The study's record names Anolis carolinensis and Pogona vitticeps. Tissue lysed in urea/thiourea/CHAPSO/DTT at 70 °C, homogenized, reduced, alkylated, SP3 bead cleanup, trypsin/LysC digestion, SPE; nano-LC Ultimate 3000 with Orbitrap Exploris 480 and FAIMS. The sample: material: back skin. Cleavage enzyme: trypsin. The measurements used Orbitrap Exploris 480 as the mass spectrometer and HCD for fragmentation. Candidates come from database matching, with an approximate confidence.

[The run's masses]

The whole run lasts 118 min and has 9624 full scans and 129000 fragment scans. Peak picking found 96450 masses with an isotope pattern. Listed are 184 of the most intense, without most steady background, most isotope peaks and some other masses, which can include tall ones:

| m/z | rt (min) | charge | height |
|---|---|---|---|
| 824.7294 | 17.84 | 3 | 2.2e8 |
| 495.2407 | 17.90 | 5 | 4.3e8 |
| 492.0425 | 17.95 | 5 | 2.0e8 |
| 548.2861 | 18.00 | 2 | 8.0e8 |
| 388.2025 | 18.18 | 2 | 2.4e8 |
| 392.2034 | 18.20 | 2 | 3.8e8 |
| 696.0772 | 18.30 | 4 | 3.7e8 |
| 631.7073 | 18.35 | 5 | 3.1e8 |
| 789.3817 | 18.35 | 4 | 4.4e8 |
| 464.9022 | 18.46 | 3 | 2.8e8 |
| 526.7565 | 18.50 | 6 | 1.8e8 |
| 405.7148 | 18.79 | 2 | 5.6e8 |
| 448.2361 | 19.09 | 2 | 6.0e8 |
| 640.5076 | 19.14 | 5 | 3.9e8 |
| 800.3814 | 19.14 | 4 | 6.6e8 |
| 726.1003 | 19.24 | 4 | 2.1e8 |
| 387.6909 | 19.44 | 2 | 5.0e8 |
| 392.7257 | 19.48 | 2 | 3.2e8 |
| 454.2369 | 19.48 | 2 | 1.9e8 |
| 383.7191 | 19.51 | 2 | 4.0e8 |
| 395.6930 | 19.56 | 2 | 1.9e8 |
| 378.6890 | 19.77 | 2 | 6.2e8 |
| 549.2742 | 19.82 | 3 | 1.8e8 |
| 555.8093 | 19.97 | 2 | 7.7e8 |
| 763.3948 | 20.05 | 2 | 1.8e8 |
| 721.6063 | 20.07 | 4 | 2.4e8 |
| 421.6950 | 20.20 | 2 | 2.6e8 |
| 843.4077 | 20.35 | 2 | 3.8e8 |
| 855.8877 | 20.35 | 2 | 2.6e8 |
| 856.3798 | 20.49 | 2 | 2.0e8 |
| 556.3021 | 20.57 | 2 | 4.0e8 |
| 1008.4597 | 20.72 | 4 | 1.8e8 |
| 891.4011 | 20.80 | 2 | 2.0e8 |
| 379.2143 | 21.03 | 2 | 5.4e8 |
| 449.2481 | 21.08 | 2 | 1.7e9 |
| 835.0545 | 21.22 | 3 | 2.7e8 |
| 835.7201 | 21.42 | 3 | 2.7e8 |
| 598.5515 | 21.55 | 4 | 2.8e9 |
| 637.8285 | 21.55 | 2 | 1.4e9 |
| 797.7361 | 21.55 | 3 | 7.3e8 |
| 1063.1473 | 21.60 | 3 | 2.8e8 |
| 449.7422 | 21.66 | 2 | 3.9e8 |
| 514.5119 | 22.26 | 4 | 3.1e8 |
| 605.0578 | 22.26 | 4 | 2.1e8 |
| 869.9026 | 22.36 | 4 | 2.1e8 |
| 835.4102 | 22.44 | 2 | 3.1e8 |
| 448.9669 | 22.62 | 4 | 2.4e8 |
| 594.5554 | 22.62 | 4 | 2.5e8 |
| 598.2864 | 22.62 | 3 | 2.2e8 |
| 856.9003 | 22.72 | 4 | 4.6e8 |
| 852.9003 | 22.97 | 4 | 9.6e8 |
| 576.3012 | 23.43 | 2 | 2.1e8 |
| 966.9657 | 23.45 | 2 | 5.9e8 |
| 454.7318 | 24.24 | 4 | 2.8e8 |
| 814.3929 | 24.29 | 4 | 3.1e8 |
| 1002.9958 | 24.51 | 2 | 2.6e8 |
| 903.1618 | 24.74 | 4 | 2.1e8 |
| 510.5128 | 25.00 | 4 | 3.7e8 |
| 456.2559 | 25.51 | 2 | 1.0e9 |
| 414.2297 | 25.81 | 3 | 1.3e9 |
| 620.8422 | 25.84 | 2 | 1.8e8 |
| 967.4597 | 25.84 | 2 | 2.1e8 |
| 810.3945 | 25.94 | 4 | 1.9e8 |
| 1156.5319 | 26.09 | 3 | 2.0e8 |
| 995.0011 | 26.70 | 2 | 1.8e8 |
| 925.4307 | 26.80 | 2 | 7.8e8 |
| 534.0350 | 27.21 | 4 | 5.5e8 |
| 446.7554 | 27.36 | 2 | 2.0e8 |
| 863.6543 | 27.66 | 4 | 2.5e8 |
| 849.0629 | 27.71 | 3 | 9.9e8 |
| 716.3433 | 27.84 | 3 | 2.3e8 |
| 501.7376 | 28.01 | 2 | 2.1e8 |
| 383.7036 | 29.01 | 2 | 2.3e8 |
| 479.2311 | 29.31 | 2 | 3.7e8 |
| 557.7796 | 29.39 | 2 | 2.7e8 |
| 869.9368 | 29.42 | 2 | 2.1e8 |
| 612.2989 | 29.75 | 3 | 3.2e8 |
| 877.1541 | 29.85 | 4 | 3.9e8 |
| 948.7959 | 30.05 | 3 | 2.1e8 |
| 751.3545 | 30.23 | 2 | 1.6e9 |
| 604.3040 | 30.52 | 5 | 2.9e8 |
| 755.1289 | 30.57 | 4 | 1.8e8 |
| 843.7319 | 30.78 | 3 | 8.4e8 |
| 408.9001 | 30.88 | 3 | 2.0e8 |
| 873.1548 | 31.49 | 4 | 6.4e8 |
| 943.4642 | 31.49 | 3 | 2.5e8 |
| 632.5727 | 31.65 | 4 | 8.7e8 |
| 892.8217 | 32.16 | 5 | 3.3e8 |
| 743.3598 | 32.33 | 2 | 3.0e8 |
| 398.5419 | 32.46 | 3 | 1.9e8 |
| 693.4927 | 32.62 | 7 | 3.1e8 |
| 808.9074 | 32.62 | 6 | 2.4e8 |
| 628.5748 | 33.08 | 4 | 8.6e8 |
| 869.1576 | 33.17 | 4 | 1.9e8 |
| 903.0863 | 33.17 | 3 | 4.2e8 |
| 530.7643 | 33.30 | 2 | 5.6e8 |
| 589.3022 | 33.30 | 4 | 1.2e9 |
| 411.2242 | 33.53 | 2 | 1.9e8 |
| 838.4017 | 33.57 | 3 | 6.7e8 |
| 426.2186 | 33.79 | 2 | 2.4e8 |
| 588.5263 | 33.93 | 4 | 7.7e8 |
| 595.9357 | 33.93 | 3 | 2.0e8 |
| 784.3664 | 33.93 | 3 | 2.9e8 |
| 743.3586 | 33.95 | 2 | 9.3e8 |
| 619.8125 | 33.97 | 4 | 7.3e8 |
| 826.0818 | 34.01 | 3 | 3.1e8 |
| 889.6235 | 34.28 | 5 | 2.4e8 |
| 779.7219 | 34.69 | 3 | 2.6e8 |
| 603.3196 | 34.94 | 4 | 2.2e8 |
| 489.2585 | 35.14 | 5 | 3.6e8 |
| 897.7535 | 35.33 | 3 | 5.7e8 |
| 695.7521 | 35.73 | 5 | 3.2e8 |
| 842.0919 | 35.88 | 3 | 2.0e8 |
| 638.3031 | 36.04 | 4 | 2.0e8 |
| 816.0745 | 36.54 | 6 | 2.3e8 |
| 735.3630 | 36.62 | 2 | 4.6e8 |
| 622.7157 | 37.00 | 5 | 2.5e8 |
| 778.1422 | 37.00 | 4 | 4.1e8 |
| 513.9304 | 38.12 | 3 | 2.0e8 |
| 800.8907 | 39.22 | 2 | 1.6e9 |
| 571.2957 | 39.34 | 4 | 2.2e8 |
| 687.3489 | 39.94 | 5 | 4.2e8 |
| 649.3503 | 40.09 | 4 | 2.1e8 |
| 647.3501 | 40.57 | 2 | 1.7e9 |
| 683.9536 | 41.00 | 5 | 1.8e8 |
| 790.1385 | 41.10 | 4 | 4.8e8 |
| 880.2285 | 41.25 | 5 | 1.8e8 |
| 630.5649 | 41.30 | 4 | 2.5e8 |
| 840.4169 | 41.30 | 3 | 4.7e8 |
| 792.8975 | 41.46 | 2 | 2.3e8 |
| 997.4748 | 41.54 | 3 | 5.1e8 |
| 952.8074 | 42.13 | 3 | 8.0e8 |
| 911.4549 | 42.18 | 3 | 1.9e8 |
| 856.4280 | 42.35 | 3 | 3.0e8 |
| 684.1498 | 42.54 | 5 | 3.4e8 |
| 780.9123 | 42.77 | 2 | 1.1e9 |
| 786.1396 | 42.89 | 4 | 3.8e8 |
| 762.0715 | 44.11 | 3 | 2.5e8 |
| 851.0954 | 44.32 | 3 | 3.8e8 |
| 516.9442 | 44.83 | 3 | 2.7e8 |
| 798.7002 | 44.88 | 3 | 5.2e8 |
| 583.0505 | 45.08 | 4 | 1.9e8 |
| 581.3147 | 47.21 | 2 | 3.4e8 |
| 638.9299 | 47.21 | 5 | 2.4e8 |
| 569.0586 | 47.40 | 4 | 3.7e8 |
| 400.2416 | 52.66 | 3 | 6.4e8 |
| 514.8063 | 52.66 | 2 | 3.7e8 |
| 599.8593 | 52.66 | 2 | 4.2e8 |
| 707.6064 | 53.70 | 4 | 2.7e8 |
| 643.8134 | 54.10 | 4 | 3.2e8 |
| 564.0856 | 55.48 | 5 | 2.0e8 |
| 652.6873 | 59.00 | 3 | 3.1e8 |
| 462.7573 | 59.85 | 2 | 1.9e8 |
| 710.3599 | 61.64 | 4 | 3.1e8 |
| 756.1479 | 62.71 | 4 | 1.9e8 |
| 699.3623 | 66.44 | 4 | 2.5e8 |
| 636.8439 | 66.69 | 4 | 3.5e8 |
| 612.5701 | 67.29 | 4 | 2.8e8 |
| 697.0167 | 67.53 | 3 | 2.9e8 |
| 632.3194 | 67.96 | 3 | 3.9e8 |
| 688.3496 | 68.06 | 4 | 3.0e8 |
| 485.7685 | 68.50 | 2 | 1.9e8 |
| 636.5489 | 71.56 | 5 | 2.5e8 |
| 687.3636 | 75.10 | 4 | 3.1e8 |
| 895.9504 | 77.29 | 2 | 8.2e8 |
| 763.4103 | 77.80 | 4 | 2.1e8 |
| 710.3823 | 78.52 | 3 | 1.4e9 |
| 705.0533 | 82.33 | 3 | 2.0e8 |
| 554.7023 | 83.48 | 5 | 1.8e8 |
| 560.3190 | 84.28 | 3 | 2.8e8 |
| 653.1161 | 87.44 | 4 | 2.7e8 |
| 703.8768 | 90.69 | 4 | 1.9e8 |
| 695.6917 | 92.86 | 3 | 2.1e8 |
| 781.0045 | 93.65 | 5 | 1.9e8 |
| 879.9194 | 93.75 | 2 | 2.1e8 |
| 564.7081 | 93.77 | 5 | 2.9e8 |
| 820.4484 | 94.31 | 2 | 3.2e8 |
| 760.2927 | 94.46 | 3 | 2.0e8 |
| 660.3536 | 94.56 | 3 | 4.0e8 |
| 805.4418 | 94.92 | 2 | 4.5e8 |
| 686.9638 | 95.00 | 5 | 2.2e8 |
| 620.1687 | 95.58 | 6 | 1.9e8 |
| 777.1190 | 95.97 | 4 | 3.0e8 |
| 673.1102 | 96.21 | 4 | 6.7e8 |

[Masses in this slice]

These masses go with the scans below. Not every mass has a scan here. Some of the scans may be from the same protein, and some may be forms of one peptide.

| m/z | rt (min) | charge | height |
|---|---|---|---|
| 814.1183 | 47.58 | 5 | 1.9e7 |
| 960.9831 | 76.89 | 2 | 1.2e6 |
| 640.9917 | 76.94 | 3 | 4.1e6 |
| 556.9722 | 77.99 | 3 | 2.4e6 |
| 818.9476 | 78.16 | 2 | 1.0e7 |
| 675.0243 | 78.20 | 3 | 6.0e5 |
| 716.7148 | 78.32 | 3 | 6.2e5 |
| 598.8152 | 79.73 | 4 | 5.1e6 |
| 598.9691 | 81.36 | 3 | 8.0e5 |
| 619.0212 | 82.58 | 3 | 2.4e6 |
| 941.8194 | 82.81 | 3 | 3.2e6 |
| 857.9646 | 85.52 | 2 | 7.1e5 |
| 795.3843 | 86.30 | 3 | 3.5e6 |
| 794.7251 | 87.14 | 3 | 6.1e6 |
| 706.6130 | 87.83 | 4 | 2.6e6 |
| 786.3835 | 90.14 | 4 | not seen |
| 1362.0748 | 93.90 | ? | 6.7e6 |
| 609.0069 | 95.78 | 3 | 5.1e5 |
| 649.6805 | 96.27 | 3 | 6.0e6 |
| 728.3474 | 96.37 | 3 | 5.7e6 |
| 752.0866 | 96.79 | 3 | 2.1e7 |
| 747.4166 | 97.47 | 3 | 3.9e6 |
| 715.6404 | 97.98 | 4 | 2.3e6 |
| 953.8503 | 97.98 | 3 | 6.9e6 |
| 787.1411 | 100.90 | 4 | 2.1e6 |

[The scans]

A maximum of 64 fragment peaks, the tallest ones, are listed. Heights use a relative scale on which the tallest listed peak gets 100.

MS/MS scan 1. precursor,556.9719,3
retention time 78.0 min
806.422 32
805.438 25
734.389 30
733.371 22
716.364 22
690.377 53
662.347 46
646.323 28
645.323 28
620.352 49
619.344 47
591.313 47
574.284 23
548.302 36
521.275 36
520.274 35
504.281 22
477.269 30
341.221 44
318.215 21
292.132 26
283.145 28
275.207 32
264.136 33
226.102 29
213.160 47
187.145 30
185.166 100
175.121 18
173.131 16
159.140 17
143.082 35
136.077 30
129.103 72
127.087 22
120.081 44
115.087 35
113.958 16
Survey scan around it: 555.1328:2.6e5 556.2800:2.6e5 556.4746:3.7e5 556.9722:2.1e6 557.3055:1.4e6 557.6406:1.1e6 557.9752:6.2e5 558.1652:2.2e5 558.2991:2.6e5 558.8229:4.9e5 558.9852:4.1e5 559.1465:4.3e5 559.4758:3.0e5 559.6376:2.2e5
Possible peptides:
- VIQYFATIAAASDK[+43.0058]K: 80%
Ion assignments: 318.215 y2, 520.274 y4, 591.313 y5, 662.347 y6, 733.371 y7, 213.160 b2, 341.221 b3, 504.281 b4, 129.103 y1-H2O, 574.284 y5-NH3, 645.323 y6-NH3, 716.364 y7-NH3, 805.438 b7-H2O, 806.422 b7-NH3, 185.166 a2, 115.087 int. AA-CO, 143.082 int. AA, 264.136 int. QY-CO, 292.132 int. QY, 120.081 immonium F, 136.077 immonium Y

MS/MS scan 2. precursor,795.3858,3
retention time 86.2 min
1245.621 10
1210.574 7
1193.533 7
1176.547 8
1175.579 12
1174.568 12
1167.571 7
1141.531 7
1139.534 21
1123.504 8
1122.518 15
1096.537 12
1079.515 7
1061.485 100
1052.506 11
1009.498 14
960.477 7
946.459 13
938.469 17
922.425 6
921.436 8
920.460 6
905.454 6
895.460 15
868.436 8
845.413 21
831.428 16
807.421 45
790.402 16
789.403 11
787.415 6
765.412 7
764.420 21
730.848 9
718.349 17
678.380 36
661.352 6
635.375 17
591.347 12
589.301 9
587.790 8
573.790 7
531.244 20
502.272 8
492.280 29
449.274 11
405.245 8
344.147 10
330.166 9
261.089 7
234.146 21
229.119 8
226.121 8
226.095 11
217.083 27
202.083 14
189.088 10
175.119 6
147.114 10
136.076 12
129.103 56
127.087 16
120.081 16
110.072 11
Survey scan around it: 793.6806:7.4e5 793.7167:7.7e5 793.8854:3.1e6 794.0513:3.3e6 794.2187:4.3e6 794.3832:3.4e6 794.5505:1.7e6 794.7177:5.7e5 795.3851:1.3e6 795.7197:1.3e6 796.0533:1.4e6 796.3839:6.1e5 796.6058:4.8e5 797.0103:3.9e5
Possible peptides:
- SELKMEIDDLASNMESVSK[+43.0058]SK: 90%
Ion assignments: 147.114 y1, 234.146 y2, 405.245 y3, 492.280 y4, 591.347 y5, 678.380 y6, 807.421 y7, 938.469 y8, 1052.506 y9, 1139.534 y10, 1210.574 y11, 217.083 b2, 330.166 b3, 589.301 b5, 718.349 b6, 831.428 b7, 946.459 b8, 1061.485 b9, 531.244 b9++, 1174.568 b10, 587.790 b10++, 1245.621 b11, 129.103 y1-H2O, 661.352 y6-NH3, 789.403 y7-H2O, 790.402 y7-NH3, 920.460 y8-H2O, 921.436 y8-NH3, 1122.518 y10-NH3, 1193.533 y11-NH3, 189.088 a2, 202.083 int. SN, 229.119 int. ID, 261.089 int. ME, 344.147 int. IDD, 502.272 int. ELKM, 1175.579 b10 13C

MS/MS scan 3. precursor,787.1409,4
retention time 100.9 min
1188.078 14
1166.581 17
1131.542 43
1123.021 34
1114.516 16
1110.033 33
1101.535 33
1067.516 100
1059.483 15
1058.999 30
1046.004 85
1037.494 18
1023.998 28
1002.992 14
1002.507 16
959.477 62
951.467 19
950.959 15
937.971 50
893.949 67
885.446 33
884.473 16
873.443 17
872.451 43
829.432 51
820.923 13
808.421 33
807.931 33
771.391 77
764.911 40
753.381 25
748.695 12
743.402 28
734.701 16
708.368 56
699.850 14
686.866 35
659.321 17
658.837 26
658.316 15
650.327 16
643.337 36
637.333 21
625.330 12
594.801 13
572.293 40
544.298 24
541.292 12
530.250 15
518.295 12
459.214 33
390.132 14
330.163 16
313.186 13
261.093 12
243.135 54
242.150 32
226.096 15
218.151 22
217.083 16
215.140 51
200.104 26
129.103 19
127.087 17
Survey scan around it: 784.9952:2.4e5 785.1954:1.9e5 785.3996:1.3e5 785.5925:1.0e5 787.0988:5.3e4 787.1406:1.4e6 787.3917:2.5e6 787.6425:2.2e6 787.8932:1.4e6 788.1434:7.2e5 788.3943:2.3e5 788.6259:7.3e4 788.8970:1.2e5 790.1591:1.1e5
Possible peptides:
- LETDIAQIQSEMEEIVQEARNAEEK[+43.0058]AK: 70%
Ion assignments: 218.151 y2, 518.295 y4, 594.801 y10++, 658.837 y11++, 708.368 y12++, 764.911 y13++, 829.432 y14++, 893.949 y15++, 959.477 y16++, 1023.998 y17++, 1067.516 y18++, 1131.542 y19++, 1188.078 y20++, 243.135 b2, 459.214 b4, 572.293 b5, 643.337 b6, 771.391 b7, 884.473 b8, 129.103 y1-H2O, 650.327 y11-NH3++, 699.850 y12-NH3++, 820.923 y14-NH3++, 885.446 y15-NH3++, 950.959 y16-NH3++, 1058.999 y18-NH3++, 1123.021 y19-NH3++, 625.330 b6-H2O, 753.381 b7-H2O, 215.140 a2, 544.298 a5, 200.104 int. AQ, 217.083 int. TD, 242.150 int. QI, 261.093 int. EM, 313.186 int. IAQ, 390.132 int. EME, 951.467 y16-NH3++ 13C

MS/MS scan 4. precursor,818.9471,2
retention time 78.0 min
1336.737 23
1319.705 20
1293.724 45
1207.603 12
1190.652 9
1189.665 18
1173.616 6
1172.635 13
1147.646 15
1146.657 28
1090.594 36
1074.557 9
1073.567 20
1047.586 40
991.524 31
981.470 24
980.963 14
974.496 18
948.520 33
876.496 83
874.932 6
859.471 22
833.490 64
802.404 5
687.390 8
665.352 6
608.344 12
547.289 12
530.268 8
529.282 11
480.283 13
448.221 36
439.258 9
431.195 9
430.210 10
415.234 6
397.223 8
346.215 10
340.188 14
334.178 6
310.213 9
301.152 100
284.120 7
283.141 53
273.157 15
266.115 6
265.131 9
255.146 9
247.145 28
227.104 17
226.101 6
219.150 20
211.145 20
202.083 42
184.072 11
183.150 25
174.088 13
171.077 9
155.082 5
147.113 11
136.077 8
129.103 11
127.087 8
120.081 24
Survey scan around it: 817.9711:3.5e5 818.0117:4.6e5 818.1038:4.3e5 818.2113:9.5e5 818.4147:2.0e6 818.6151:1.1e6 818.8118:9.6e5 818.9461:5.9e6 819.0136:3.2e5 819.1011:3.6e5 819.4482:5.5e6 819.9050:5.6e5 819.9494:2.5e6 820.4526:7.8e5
Possible peptides:
- NSVFVVDPK[+43.0058]QSFVK: 90%
Ion assignments: 147.113 y1, 480.283 y4, 608.344 y5, 876.496 y7, 991.524 y8, 1090.594 y9, 1189.665 y10, 1336.737 y11, 202.083 b2, 301.152 b3, 448.221 b4, 547.289 b5, 129.103 y1-H2O, 859.471 y7-NH3, 974.496 y8-NH3, 1073.567 y9-NH3, 1172.635 y10-NH3, 1319.705 y11-NH3, 184.072 b2-H2O, 283.141 b3-H2O, 430.210 b4-H2O, 431.195 b4-NH3, 529.282 b5-H2O, 530.268 b5-NH3, 174.088 a2, 273.157 a3, 219.150 int. VF-CO, 247.145 int. VF, 334.178 int. SVF, 346.215 int. VFV, 397.223 int. PK[+43.0058]Q, 120.081 immonium F

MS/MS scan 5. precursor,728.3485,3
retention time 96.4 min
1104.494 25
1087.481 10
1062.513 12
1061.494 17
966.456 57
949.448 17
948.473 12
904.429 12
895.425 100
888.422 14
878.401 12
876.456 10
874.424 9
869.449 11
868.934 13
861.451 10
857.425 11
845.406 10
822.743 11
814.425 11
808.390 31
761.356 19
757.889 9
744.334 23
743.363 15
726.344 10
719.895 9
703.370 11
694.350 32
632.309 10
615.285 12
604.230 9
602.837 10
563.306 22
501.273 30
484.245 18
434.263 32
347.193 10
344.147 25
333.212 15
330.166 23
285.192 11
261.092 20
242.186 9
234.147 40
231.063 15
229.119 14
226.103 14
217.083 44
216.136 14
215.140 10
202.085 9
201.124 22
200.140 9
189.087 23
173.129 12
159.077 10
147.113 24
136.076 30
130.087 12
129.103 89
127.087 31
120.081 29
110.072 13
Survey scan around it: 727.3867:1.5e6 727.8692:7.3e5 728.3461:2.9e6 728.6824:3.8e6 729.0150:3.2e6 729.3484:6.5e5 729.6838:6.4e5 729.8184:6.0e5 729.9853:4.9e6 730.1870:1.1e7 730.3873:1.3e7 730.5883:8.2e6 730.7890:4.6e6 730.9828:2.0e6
Possible peptides:
- SELK[+43.0058]MEIDDLASNMETVSK: 90%
Ion assignments: 147.113 y1, 234.147 y2, 333.212 y3, 434.263 y4, 563.306 y5, 694.350 y6, 808.390 y7, 895.425 y8, 966.456 y9, 217.083 b2, 330.166 b3, 501.273 b4, 632.309 b5, 761.356 b6, 874.424 b7, 1104.494 b9, 129.103 y1-H2O, 130.087 y1-NH3, 216.136 y2-H2O, 878.401 y8-NH3, 949.448 y9-NH3, 1062.513 y10-NH3, 484.245 b4-NH3, 615.285 b5-NH3, 744.334 b6-NH3, 1087.481 b9-NH3, 189.087 a2, 159.077 int. AS, 173.129 int. TV-CO, 201.124 int. TV, 202.085 int. SN, 229.119 int. ID, 231.063 int. DD, 261.092 int. ME, 285.192 int. LK[+43.0058], 344.147 int. IDD

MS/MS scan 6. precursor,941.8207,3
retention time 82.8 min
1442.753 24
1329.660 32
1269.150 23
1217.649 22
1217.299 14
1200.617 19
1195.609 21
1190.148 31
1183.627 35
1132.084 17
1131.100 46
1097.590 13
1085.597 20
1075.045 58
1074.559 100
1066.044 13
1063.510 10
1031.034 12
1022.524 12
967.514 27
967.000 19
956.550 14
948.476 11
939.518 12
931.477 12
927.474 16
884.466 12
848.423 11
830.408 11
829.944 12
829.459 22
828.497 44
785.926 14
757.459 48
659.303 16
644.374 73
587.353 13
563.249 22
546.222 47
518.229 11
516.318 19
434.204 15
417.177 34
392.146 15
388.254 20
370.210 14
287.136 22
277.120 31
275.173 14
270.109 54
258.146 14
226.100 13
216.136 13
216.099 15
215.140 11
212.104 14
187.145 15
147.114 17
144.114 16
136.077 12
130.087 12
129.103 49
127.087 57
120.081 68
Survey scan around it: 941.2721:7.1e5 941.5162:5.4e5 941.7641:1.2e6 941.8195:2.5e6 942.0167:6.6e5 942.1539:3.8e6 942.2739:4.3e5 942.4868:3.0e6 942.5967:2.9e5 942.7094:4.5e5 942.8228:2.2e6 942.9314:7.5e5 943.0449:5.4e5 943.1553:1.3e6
Possible peptides:
- K[+43.0058]DFEISQFQSKIEDEQALGAQLQK: 90%
Ion assignments: 147.114 y1, 275.173 y2, 388.254 y3, 516.318 y4, 587.353 y5, 644.374 y6, 757.459 y7, 828.497 y8, 956.550 y9, 1085.597 y10, 1200.617 y11, 1329.660 y12, 1442.753 y13, 785.926 y14++, 967.000 y17++, 1031.034 y18++, 1074.559 y19++, 1131.100 y20++, 1195.609 y21++, 1269.150 y22++, 287.136 b2, 434.204 b3, 563.249 b4, 129.103 y1-H2O, 130.087 y1-NH3, 258.146 y2-NH3, 939.518 y9-NH3, 884.466 y16-H2O++, 1022.524 y18-NH3++, 1066.044 y19-NH3++, 270.109 b2-NH3, 417.177 b3-NH3, 546.222 b4-NH3, 659.303 b5-NH3, 144.114 a1, 216.099 int. SQ, 216.136 int. SK, 277.120 int. FE, 370.210 int. QLQ, 392.146 int. DFE, 120.081 immonium F

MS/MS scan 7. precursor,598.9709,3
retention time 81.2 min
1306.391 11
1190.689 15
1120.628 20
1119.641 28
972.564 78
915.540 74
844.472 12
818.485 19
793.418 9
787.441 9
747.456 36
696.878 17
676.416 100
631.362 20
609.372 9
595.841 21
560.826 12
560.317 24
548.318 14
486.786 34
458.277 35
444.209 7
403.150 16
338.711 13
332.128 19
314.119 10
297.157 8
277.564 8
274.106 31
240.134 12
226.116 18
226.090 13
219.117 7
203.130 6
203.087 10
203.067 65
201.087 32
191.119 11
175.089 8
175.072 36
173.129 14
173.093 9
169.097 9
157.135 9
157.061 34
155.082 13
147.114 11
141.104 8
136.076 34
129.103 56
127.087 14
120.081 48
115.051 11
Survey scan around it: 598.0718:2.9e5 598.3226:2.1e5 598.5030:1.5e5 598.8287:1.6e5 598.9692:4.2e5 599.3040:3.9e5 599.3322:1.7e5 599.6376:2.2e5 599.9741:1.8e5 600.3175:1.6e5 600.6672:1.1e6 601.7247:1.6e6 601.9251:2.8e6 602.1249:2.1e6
Possible peptides:
- SDAEMAAFGPAAPYLRK: 99%
Ion assignments: 147.114 y1, 676.416 y5, 338.711 y5++, 747.456 y6, 818.485 y7, 915.540 y8, 458.277 y8++, 972.564 y9, 486.786 y9++, 1119.641 y10, 560.317 y10++, 1190.689 y11, 595.841 y11++, 631.362 y12++, 696.878 y13++, 203.067 b2, 274.106 b3, 403.150 b4, 129.103 y1-H2O, 175.072 a2, 127.087 int. GP-CO, 141.104 int. PA-CO, 155.082 int. GP, 169.097 int. PA, 173.093 int. AE-CO, 175.089 int. MA-CO, 201.087 int. AE, 203.087 int. MA, 240.134 int. PAA, 297.157 int. GPAA, 314.119 int. AEM-H2O, 332.128 int. AEM, 120.081 immonium F, 136.076 immonium Y

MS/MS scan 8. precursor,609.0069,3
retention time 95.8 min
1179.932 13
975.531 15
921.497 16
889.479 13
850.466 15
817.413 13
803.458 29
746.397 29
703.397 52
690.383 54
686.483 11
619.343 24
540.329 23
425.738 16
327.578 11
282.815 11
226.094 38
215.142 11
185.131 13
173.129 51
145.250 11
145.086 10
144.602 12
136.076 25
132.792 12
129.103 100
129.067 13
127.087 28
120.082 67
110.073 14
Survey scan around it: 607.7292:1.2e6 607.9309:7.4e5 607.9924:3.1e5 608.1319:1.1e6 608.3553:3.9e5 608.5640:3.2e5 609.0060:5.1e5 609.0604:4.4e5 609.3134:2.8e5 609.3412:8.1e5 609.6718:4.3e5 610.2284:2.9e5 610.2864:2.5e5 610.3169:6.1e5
Possible peptides:
- [+43.0058]-RVIQYFATIAAASDKK: 30%
Ion assignments: 619.343 y6, 690.383 y7, 803.458 y8, 975.531 y10, 540.329 b4, 703.397 b5, 850.466 b6, 425.738 b6++, 921.497 b7, 129.103 y1-H2O, 185.131 int. IA, 215.142 int. TI, 120.082 immonium F, 136.076 immonium Y

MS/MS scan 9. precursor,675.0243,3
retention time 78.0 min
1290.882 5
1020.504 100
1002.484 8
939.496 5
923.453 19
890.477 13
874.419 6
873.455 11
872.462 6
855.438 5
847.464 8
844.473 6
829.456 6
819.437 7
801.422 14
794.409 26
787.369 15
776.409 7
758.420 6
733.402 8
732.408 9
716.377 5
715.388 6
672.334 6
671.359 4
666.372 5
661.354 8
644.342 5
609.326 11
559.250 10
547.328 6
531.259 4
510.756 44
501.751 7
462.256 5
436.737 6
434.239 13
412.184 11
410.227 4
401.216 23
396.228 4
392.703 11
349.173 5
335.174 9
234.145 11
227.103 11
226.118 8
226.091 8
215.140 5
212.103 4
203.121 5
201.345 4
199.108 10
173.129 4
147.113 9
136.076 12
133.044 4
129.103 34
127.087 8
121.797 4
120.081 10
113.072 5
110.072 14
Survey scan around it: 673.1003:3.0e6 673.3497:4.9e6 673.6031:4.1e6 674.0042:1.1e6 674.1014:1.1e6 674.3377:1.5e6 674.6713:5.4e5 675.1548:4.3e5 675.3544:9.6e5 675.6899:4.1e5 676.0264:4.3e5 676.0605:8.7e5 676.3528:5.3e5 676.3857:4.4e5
Possible peptides:
- [+43.0058]-YKVLNASAIPEGQFIDSK: 70%
- YK[+43.0058]VLNASAIPEGQFIDSK: 20%
Ion assignments, assuming the first: 147.113 y1, 234.145 y2, 349.173 y3, 462.256 y4, 609.326 y5, 794.409 y7, 923.453 y8, 1020.504 y9, 510.756 y9++, 335.174 b2, 434.239 b3, 547.328 b4, 732.408 b6, 819.437 b7, 410.227 b7++, 890.477 b8, 129.103 y1-H2O, 776.409 y7-H2O, 1002.484 y9-H2O, 501.751 y9-H2O++, 644.342 b5-NH3, 715.388 b6-NH3, 801.422 b7-H2O, 401.216 b7-H2O++, 872.462 b8-H2O, 873.455 b8-NH3, 436.737 b8-H2O++, 199.108 int. PE-CO, 227.103 int. PE, 412.184 int. PEGQ, 559.250 int. PEGQF, 672.334 int. PEGQFI, 120.081 immonium F, 136.076 immonium Y

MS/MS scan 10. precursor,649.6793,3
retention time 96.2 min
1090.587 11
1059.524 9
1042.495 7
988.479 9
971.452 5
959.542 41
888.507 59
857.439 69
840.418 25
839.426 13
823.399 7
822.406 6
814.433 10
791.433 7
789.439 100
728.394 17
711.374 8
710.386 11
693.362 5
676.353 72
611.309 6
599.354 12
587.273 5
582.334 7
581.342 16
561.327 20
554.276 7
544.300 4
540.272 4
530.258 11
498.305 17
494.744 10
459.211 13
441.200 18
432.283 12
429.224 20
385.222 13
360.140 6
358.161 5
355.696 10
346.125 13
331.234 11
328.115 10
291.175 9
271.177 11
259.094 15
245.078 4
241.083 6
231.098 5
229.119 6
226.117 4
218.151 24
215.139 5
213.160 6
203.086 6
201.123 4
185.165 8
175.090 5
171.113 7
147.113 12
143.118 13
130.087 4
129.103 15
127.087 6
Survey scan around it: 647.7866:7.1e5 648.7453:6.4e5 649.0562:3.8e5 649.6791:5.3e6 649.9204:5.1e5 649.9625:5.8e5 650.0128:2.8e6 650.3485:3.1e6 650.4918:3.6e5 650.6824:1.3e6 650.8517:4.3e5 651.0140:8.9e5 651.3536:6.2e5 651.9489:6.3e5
Possible peptides:
- [+43.0058]-VKNLTEEMAVLDETIAK: 80%
Ion assignments: 147.113 y1, 218.151 y2, 331.234 y3, 432.283 y4, 561.327 y5, 676.353 y6, 789.439 y7, 888.507 y8, 959.542 y9, 1090.587 y10, 271.177 b2, 385.222 b3, 498.305 b4, 599.354 b5, 728.394 b6, 857.439 b7, 429.224 b7++, 988.479 b8, 494.744 b8++, 1059.524 b9, 530.258 b9++, 129.103 y1-H2O, 130.087 y1-NH3, 201.123 y2-NH3, 544.300 y5-NH3, 127.087 b2-H2O++, 581.342 b5-H2O, 291.175 b5-H2O++, 710.386 b6-H2O, 711.374 b6-NH3, 355.696 b6-H2O++, 839.426 b7-H2O, 840.418 b7-NH3, 971.452 b8-NH3, 1042.495 b9-NH3, 143.118 int. AV-CO, 171.113 int. AV, 175.090 int. MA-CO, 185.165 int. VL-CO, 203.086 int. MA, 213.160 int. VL, 215.139 int. LT, 229.119 int. LD, 231.098 int. TE, 241.083 int. EE-H2O, 245.078 int. DE, 259.094 int. EE, 328.115 int. DET-H2O, 346.125 int. DET, 358.161 int. LDE, 360.140 int. TEE, 459.211 int. LDET

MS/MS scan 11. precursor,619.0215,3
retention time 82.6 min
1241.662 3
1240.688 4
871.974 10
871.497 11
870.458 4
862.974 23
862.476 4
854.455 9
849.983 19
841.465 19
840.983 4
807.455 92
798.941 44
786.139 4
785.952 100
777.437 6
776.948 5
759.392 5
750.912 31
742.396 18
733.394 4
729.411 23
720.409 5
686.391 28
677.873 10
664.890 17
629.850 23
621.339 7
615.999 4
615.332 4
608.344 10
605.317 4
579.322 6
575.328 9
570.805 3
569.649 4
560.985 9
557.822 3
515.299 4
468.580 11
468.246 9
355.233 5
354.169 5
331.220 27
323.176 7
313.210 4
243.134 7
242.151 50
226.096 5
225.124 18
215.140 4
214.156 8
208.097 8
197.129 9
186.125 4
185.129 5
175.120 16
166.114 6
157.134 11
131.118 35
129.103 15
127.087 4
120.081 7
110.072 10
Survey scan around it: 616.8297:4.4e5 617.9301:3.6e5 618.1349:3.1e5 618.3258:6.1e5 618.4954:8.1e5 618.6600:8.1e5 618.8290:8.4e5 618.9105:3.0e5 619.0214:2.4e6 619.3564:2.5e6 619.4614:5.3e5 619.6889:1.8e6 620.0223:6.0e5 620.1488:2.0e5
Possible peptides:
- IQLELTQVK[+43.0058]AEIDRR: 85%
Ion assignments: 175.120 y1, 331.220 y2, 166.114 y2++, 515.299 y8++, 579.322 y9++, 629.850 y10++, 686.391 y11++, 750.912 y12++, 807.455 y13++, 242.151 b2, 355.233 b3, 313.210 y2-H2O, 570.805 y9-NH3++, 1240.688 y10-H2O, 1241.662 y10-NH3, 621.339 y10-NH3++, 677.873 y11-NH3++, 798.941 y13-NH3++, 862.476 y14-H2O++, 862.974 y14-NH3++, 225.124 b2-NH3, 214.156 a2, 197.129 int. LT-H2O, 215.140 int. LT, 243.134 int. LE

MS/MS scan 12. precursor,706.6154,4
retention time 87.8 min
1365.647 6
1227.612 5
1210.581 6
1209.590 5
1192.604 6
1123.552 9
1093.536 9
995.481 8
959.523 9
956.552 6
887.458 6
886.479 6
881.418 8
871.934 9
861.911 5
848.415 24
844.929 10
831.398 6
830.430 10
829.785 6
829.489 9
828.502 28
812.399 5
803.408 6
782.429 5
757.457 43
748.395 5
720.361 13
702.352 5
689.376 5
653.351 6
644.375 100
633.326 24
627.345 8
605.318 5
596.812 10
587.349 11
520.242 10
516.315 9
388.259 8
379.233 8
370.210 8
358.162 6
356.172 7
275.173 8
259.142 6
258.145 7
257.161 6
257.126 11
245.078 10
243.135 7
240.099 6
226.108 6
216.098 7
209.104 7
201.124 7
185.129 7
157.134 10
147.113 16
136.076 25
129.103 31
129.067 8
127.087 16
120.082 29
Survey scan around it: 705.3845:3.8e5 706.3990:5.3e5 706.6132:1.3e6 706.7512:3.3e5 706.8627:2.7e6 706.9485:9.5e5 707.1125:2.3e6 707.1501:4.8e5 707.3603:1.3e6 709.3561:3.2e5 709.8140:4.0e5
Possible peptides: no reliable match

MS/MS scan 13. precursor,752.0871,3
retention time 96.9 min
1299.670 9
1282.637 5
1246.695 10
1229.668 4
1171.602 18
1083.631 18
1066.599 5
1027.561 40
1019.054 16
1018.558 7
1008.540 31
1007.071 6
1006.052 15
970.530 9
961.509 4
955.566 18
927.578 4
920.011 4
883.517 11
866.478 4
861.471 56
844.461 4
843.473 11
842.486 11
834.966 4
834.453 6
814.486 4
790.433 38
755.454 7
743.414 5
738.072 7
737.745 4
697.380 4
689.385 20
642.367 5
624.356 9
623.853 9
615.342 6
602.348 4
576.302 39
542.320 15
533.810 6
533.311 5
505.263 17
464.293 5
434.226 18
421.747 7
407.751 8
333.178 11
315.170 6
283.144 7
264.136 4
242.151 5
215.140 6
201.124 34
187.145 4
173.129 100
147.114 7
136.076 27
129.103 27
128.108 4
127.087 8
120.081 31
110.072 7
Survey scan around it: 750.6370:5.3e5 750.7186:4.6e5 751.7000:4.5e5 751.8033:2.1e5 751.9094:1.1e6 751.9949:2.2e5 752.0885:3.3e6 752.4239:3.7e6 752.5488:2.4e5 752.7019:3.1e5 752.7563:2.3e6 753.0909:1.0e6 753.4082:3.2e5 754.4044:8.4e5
Possible peptides:
- TVNTK[+43.0058]RVIQYFATIAATADK: 90%
Ion assignments: 147.114 y1, 333.178 y3, 434.226 y4, 505.263 y5, 576.302 y6, 689.385 y7, 790.433 y8, 861.471 y9, 1008.540 y10, 1171.602 y11, 1299.670 y12, 834.453 y15++, 920.011 y16++, 970.530 y17++, 1027.561 y18++, 201.124 b2, 315.170 b3, 743.414 b6, 842.486 b7, 421.747 b7++, 955.566 b8, 1083.631 b9, 542.320 b9++, 1246.695 b10, 623.853 b10++, 697.380 b11++, 129.103 y1-H2O, 1282.637 y12-NH3, 1018.558 y18-H2O++, 1019.054 y18-NH3++, 1066.599 b9-NH3, 533.311 b9-H2O++, 533.810 b9-NH3++, 1229.668 b10-NH3, 615.342 b10-NH3++, 866.478 b15-H2O++, 173.129 a2, 927.578 a8, 187.145 int. TI-CO, 215.140 int. TI, 242.151 int. IQ, 120.081 immonium F, 136.076 immonium Y, 624.356 b10++ 13C

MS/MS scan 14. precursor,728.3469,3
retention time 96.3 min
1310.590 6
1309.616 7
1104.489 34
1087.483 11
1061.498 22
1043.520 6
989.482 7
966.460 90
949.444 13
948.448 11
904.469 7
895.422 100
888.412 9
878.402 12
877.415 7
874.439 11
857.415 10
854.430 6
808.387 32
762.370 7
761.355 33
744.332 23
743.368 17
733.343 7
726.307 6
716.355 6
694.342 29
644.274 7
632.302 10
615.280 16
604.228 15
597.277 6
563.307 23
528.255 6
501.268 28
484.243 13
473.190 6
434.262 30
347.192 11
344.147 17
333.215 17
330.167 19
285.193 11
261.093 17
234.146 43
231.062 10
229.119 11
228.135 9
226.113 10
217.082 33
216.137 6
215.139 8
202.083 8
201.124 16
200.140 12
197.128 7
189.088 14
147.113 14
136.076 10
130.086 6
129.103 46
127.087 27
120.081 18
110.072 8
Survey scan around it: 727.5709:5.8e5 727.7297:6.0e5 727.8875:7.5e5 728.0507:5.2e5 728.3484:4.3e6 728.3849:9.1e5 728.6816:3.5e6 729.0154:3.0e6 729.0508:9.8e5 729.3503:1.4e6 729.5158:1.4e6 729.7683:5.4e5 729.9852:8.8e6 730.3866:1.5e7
The same precursor as scan 5 and at about the same time. Shared peaks include scan 5's y2, y3, y4, y5, y6, y7, y8 and y9.
Possible peptides:
- SELK[+43.0058]MEIDDLASNMETVSK: 90%
Ion assignments: 147.113 y1, 234.146 y2, 333.215 y3, 434.262 y4, 563.307 y5, 694.342 y6, 808.387 y7, 895.422 y8, 966.460 y9, 217.082 b2, 330.167 b3, 501.268 b4, 632.302 b5, 761.355 b6, 874.439 b7, 1104.489 b9, 129.103 y1-H2O, 130.086 y1-NH3, 216.137 y2-H2O, 877.415 y8-H2O, 878.402 y8-NH3, 948.448 y9-H2O, 949.444 y9-NH3, 484.243 b4-NH3, 615.280 b5-NH3, 744.332 b6-NH3, 857.415 b7-NH3, 189.088 a2, 201.124 int. TV, 202.083 int. SN, 229.119 int. ID, 231.062 int. DD, 261.093 int. ME, 285.193 int. LK[+43.0058], 344.147 int. IDD, 473.190 int. EIDD

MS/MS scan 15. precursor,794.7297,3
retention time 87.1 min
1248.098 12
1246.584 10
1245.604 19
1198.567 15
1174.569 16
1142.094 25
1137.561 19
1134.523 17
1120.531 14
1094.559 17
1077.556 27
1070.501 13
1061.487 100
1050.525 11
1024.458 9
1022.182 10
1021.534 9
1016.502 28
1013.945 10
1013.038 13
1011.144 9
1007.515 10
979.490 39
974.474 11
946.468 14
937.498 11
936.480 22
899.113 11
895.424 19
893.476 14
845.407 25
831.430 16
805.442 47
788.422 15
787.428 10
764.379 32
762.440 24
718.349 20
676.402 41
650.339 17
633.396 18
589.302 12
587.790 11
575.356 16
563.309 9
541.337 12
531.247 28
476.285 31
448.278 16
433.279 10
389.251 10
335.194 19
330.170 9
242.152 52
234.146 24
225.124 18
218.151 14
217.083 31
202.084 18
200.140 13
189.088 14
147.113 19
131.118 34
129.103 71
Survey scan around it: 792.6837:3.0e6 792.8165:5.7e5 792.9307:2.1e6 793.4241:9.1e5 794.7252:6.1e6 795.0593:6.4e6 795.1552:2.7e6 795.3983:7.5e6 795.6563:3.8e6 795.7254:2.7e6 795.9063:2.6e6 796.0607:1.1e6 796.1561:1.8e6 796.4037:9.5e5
Relative to scan 5, the neutral mass is about 199.14 Da heavier. Recurring here: scan 5's b2, b3 and y1.
Possible peptides:
- SELKMEIDDLASNMETVSK[+43.0058]AK: 90%
Ion assignments: 147.113 y1, 218.151 y2, 389.251 y3, 476.285 y4, 575.356 y5, 676.402 y6, 805.442 y7, 936.480 y8, 1050.525 y9, 1137.561 y10, 217.083 b2, 330.170 b3, 589.302 b5, 718.349 b6, 831.430 b7, 946.468 b8, 1061.487 b9, 531.247 b9++, 1174.569 b10, 587.790 b10++, 1245.604 b11, 129.103 y1-H2O, 200.140 y2-H2O, 787.428 y7-H2O, 788.422 y7-NH3, 1120.531 y10-NH3, 189.088 a2, 202.084 int. SN

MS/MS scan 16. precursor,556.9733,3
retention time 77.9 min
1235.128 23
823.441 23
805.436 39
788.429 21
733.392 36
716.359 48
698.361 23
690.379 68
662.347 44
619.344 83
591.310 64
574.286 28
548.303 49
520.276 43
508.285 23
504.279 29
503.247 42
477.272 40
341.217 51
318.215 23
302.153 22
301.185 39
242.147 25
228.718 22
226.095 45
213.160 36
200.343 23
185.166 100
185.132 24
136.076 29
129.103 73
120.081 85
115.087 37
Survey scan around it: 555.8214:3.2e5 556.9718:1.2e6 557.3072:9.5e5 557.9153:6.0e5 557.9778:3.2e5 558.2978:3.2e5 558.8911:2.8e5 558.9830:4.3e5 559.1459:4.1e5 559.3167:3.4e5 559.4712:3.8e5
Possible peptides:
- VIQYFATIAAASDK[+43.0058]K: 90%
Ion assignments: 318.215 y2, 520.276 y4, 591.310 y5, 662.347 y6, 733.392 y7, 213.160 b2, 341.217 b3, 504.279 b4, 823.441 b7, 129.103 y1-H2O, 301.185 y2-NH3, 503.247 y4-NH3, 574.286 y5-NH3, 716.359 y7-NH3, 805.436 b7-H2O, 185.166 a2, 120.081 immonium F, 136.076 immonium Y

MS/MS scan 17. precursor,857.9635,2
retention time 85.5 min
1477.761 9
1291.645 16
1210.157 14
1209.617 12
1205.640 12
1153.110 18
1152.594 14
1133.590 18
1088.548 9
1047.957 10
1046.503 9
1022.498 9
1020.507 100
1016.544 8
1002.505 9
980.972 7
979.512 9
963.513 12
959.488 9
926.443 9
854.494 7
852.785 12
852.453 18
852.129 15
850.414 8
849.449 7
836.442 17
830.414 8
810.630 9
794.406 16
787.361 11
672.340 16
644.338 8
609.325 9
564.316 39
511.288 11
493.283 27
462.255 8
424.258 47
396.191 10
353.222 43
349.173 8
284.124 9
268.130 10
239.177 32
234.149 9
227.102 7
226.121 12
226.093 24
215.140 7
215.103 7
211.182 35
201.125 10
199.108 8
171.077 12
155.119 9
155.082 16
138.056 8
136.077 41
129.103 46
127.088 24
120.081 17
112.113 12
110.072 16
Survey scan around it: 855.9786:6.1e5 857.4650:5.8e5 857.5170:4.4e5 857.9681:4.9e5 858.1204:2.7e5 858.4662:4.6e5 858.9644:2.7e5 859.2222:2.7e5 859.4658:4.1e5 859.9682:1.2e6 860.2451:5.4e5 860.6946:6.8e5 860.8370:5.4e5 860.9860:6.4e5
Possible peptides:
- [+26.0157]-VLNASAIPEGQFIDSK: 90%
Ion assignments: 234.149 y2, 349.173 y3, 462.255 y4, 609.325 y5, 794.406 y7, 1020.507 y9, 1133.590 y10, 1291.645 y12, 239.177 b2, 353.222 b3, 424.258 b4, 511.288 b5, 129.103 y1-H2O, 1002.505 y9-H2O, 493.283 b5-H2O, 564.316 b6-H2O, 211.182 a2, 849.449 precursor-NH3++, 199.108 int. PE-CO, 227.102 int. PE, 284.124 int. PEG, 672.340 int. PEGQFI, 120.081 immonium F

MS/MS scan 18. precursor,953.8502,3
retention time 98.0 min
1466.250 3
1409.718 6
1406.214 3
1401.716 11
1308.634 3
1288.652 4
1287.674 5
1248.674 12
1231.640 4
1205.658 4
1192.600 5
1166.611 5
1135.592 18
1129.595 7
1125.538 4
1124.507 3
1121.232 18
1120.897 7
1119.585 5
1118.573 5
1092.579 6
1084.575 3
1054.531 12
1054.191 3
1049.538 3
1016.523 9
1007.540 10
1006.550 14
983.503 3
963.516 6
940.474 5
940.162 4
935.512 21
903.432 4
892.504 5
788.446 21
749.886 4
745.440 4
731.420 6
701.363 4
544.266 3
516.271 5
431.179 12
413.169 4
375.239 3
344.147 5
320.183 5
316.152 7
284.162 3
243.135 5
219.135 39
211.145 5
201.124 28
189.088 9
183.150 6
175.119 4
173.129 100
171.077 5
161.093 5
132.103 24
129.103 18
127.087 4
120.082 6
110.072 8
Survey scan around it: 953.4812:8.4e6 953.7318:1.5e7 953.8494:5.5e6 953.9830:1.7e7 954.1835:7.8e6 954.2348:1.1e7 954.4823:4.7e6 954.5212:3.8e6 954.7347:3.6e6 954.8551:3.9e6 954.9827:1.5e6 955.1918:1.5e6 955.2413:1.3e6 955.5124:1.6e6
Possible peptides:
- MKGTLEDQIISANPLLEAFGNAK[+43.0058]TVR: 90%
Ion assignments: 175.119 y1, 375.239 y3, 731.420 y6, 788.446 y7, 935.512 y8, 1006.550 y9, 1135.592 y10, 1248.674 y11, 903.432 b8, 1016.523 b9, 1129.595 b10, 1287.674 b12, 1401.716 b13, 701.363 b13++, 749.886 b14++, 1118.573 y10-NH3, 1231.640 y11-NH3, 120.082 immonium F, 1119.585 y10-NH3 13C

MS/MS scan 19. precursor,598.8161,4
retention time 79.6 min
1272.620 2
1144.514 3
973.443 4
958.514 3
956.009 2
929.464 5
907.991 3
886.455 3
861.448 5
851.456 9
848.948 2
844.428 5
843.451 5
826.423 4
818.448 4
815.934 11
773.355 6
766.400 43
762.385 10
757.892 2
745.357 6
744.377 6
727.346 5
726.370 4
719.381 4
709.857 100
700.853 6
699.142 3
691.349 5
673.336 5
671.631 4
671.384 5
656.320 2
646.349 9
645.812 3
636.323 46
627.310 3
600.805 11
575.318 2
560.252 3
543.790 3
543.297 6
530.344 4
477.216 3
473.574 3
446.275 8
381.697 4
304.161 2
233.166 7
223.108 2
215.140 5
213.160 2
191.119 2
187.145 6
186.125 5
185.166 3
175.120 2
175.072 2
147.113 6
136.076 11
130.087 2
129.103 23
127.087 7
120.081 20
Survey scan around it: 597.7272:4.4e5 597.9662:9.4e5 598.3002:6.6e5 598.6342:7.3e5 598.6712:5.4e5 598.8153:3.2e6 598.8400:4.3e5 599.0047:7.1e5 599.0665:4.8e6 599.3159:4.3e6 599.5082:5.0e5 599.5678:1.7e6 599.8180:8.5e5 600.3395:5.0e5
Possible peptides:
- SSMK[+43.0058]TLAVLFADRPADAEGGGKK: 60%
- [+43.0058]-SSMKTLAVLFADRPADAEGGGKK: 15%
Ion assignments, assuming the first: 147.113 y1, 446.275 y5, 575.318 y6, 646.349 y7, 929.464 y10, 543.297 y11++, 600.805 y12++, 636.323 y13++, 709.857 y14++, 473.574 y14+++, 766.400 y15++, 815.934 y16++, 851.456 y17++, 907.991 y18++, 958.514 y19++, 175.072 b2, 477.216 b4, 691.349 b6, 762.385 b7, 381.697 b7++, 861.448 b8, 129.103 y1-H2O, 130.087 y1-NH3, 627.310 y13-H2O++, 700.853 y14-H2O++, 757.892 y15-NH3++, 560.252 b5-H2O, 673.336 b6-H2O, 744.377 b7-H2O, 745.357 b7-NH3, 843.451 b8-H2O, 844.428 b8-NH3, 185.166 int. VL-CO, 186.125 int. GK, 187.145 int. TL-CO, 213.160 int. VL, 215.140 int. TL, 120.081 immonium F

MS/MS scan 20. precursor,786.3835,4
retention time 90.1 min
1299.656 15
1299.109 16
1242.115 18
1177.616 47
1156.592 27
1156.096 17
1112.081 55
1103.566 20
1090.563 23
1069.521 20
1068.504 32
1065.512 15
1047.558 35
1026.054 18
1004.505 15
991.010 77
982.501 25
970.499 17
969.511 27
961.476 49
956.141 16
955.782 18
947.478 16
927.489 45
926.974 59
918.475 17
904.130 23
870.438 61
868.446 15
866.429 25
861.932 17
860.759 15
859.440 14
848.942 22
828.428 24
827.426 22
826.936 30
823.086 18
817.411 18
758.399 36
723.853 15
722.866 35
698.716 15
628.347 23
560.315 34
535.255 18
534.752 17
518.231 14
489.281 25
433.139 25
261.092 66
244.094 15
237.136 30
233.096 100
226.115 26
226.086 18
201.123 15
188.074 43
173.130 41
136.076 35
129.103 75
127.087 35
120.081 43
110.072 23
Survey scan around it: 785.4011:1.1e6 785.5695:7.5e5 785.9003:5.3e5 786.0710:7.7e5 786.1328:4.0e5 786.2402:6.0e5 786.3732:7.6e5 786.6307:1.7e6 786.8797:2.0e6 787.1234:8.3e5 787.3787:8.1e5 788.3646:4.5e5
Possible peptides:
- MEGDLNEMEIQLSHANRQAAEAMK[+43.0058]NLR: 45%
Ion assignments: 722.866 y12++, 758.399 y13++, 826.936 y14++, 870.438 y15++, 926.974 y16++, 991.010 y17++, 1047.558 y18++, 698.716 y18+++, 1112.081 y19++, 1177.616 y20++, 1242.115 y21++, 828.428 y21+++, 866.429 y22+++, 904.130 y23+++, 961.476 y25+++, 1004.505 y26+++, 261.092 b2, 433.139 b4, 1156.592 y10-H2O, 861.932 y15-NH3++, 918.475 y16-NH3++, 982.501 y17-NH3++, 1103.566 y19-NH3++, 233.096 a2, 173.130 int. LS-CO, 201.123 int. LS, 244.094 int. NE, 110.072 immonium H

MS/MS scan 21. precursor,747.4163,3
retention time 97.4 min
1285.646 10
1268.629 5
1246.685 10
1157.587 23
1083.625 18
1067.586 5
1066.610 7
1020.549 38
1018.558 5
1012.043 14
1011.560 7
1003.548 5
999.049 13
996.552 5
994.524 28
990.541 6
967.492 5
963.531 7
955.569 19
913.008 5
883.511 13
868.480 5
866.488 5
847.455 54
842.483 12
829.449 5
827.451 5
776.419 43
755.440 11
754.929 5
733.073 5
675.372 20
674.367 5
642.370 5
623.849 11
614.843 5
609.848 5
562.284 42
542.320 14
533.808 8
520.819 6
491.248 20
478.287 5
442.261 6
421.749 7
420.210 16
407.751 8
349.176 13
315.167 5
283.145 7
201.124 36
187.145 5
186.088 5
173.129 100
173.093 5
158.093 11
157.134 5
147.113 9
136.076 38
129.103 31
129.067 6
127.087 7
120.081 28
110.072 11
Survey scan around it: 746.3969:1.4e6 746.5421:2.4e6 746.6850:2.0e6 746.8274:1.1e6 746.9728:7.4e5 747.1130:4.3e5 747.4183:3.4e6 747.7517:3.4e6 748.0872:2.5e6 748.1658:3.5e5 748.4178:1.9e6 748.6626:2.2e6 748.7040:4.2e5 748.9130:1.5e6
Possible peptides:
- TVNTK[+43.0058]RVIQYFATIAAASDK: 90%
Ion assignments: 147.113 y1, 349.176 y3, 420.210 y4, 491.248 y5, 562.284 y6, 675.372 y7, 776.419 y8, 847.455 y9, 994.524 y10, 1157.587 y11, 1285.646 y12, 827.451 y15++, 913.008 y16++, 963.531 y17++, 1020.549 y18++, 201.124 b2, 315.167 b3, 842.483 b7, 421.749 b7++, 955.569 b8, 478.287 b8++, 1083.625 b9, 542.320 b9++, 1246.685 b10, 623.849 b10++, 129.103 y1-H2O, 829.449 y9-H2O, 1268.629 y12-NH3, 1012.043 y18-NH3++, 1066.610 b9-NH3, 533.808 b9-NH3++, 614.843 b10-H2O++, 866.488 b15-H2O++, 173.129 a2, 173.093 int. AT, 120.081 immonium F, 136.076 immonium Y

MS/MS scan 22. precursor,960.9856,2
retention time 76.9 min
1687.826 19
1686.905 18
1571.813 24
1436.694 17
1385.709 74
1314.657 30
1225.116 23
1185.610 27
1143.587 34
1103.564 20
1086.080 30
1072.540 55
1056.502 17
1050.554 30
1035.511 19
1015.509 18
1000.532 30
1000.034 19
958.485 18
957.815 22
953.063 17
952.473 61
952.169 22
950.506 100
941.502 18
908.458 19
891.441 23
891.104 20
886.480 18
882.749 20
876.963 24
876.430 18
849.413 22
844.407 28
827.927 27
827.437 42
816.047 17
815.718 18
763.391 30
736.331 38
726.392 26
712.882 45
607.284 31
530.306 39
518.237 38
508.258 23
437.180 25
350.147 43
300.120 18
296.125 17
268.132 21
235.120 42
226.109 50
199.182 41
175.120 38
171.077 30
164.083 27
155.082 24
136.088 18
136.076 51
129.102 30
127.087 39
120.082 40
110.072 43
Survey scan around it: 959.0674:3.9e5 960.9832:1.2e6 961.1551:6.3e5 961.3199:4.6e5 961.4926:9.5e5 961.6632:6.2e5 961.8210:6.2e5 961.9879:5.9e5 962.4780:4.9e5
Possible peptides:
- [+26.0157]-HADSVAELGEQIDNLQR: 85%
Ion assignments: 175.120 y1, 530.306 y4, 886.480 y7, 1015.509 y8, 508.258 y8++, 1072.540 y9, 1185.610 y10, 1314.657 y11, 1385.709 y12, 1571.813 y14, 164.083 b1, 235.120 b2, 350.147 b3, 437.180 b4, 607.284 b6, 736.331 b7, 849.413 b8, 518.237 b10++, 136.088 a1, 952.473 precursor-NH3++, 110.072 immonium H

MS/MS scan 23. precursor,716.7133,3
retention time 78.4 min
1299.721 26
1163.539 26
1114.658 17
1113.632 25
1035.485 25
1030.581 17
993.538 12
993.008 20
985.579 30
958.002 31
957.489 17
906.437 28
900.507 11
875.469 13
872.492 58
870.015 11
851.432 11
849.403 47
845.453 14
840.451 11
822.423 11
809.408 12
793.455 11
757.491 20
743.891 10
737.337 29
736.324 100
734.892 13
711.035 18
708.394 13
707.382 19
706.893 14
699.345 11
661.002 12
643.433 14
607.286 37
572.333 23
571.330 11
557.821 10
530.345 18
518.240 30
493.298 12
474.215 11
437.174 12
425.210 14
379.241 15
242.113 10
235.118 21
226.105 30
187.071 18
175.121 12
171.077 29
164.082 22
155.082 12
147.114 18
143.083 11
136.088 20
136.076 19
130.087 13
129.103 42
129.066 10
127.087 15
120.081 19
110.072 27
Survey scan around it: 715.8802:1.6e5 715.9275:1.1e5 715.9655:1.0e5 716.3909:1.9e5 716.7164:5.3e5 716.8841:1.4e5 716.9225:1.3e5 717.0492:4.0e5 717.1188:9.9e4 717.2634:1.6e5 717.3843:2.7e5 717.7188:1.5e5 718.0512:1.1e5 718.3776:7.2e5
Relative to scan 22, this peptide measures about 227.16 Da heavier. The peaks in common include that scan's b1, b2, b4, b6, b7, b8 and b10++. Moved by the same mass: that scan's y7 to 1113.632 (y9 here), y9 to 1299.721 (y11 here).
Possible peptides:
- [+26.0157]-HADSVAELGEQIDNLQRVK: 80%
Ion assignments: 147.114 y1, 530.345 y4, 643.433 y5, 379.241 y6++, 872.492 y7, 985.579 y8, 493.298 y8++, 1113.632 y9, 1299.721 y11, 706.893 y12++, 957.489 y17++, 993.008 y18++, 164.082 b1, 235.118 b2, 437.174 b4, 607.286 b6, 736.324 b7, 849.403 b8, 425.210 b8++, 906.437 b9, 1035.485 b10, 518.240 b10++, 1163.539 b11, 129.103 y1-H2O, 130.087 y1-NH3, 136.088 a1, 711.035 precursor-NH3+++, 187.071 int. AD, 110.072 immonium H

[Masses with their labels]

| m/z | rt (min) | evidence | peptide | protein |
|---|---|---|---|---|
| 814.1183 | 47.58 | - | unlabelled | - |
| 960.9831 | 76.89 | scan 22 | [+26.0157]-HADSVAELGEQIDNLQR | a variant or close relative of Myosin-4-like (A0ABM5FMB9) |
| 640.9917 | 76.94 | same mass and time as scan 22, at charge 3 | [+26.0157]-HADSVAELGEQIDNLQR | a variant or close relative of Myosin-4-like (A0ABM5FMB9) |
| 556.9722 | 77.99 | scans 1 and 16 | VIQYFATIAAASDK[+43.0058]K | a variant or close relative of Myosin-4-like (A0ABM5FMB9) |
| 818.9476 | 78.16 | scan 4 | NSVFVVDPK[+43.0058]QSFVK | a variant or close relative of Myosin-4-like (A0ABM5FMB9) |
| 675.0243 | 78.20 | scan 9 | [+43.0058]-YKVLNASAIPEGQFIDSK (site uncertain) | a variant or close relative of Myosin-4-like (A0ABM5FMB9) |
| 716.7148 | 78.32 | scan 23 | [+26.0157]-HADSVAELGEQIDNLQRVK (uncertain) | a variant or close relative of Myosin-4-like (A0ABM5FMB9), if the peptide is right |
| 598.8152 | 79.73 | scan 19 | SSMK[+43.0058]TLAVLFADRPADAEGGGKK (uncertain) | a variant or close relative of Myosin-4-like (A0ABM5FMB9), if the peptide is right |
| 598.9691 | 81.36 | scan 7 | SDAEMAAFGPAAPYLRK | a variant or close relative of Myosin-4-like (A0ABM5FMB9) |
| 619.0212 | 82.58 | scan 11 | IQLELTQVK[+43.0058]AEIDRR | a variant or close relative of Myosin-4-like (A0ABM5FMB9) |
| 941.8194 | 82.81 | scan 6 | K[+43.0058]DFEISQFQSKIEDEQALGAQLQK | a variant or close relative of Myosin-4-like (A0ABM5FMB9) |
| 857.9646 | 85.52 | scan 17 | [+26.0157]-VLNASAIPEGQFIDSK | a variant or close relative of Myosin-4-like (A0ABM5FMB9) |
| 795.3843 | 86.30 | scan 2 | SELKMEIDDLASNMESVSK[+43.0058]SK | a variant or close relative of Myosin-4-like (A0ABM5FMB9) |
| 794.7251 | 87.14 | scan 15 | SELKMEIDDLASNMETVSK[+43.0058]AK | a variant or close relative of Myosin-4-like (A0ABM5FMB9) |
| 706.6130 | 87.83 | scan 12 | unlabelled | - |
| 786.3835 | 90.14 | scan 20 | MEGDLNEMEIQLSHANRQAAEAMK[+43.0058]NLR (only a guess) | a variant or close relative of Myosin-4-like (A0ABM5FMB9), if the peptide is right |
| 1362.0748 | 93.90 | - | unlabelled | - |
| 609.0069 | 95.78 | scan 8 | [+43.0058]-RVIQYFATIAAASDKK (only a guess) | a variant or close relative of Myosin-4-like (A0ABM5FMB9), if the peptide is right |
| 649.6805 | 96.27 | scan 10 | [+43.0058]-VKNLTEEMAVLDETIAK (uncertain) | a variant or close relative of Myosin-4-like (A0ABM5FMB9), if the peptide is right |
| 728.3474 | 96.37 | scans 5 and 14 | SELK[+43.0058]MEIDDLASNMETVSK | a variant or close relative of Myosin-4-like (A0ABM5FMB9) |
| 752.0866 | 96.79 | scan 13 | TVNTK[+43.0058]RVIQYFATIAATADK | a variant or close relative of Myosin-4-like (A0ABM5FMB9) |
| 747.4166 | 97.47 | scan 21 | TVNTK[+43.0058]RVIQYFATIAAASDK | a variant or close relative of Myosin-4-like (A0ABM5FMB9) |
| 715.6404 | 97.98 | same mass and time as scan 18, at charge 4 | MKGTLEDQIISANPLLEAFGNAK[+43.0058]TVR | a variant or close relative of Myosin-4-like (A0ABM5FMB9) |
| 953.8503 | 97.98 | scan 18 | MKGTLEDQIISANPLLEAFGNAK[+43.0058]TVR | a variant or close relative of Myosin-4-like (A0ABM5FMB9) |
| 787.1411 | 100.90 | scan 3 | LETDIAQIQSEMEEIVQEARNAEEK[+43.0058]AK (uncertain) | a variant or close relative of Myosin-4-like (A0ABM5FMB9), if the peptide is right |

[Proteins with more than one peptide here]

- Scans 2, 4, 5, 6, 7, 9, 11, 13, 14, 15, 16, 17, 18, 21 and 22: 14 peptides of Myosin-4-like (LOC110075058, A0ABM5FMB9) or of its close relatives. Scans 1, 3, 8, 10, 19, 20 and 23 may belong here too.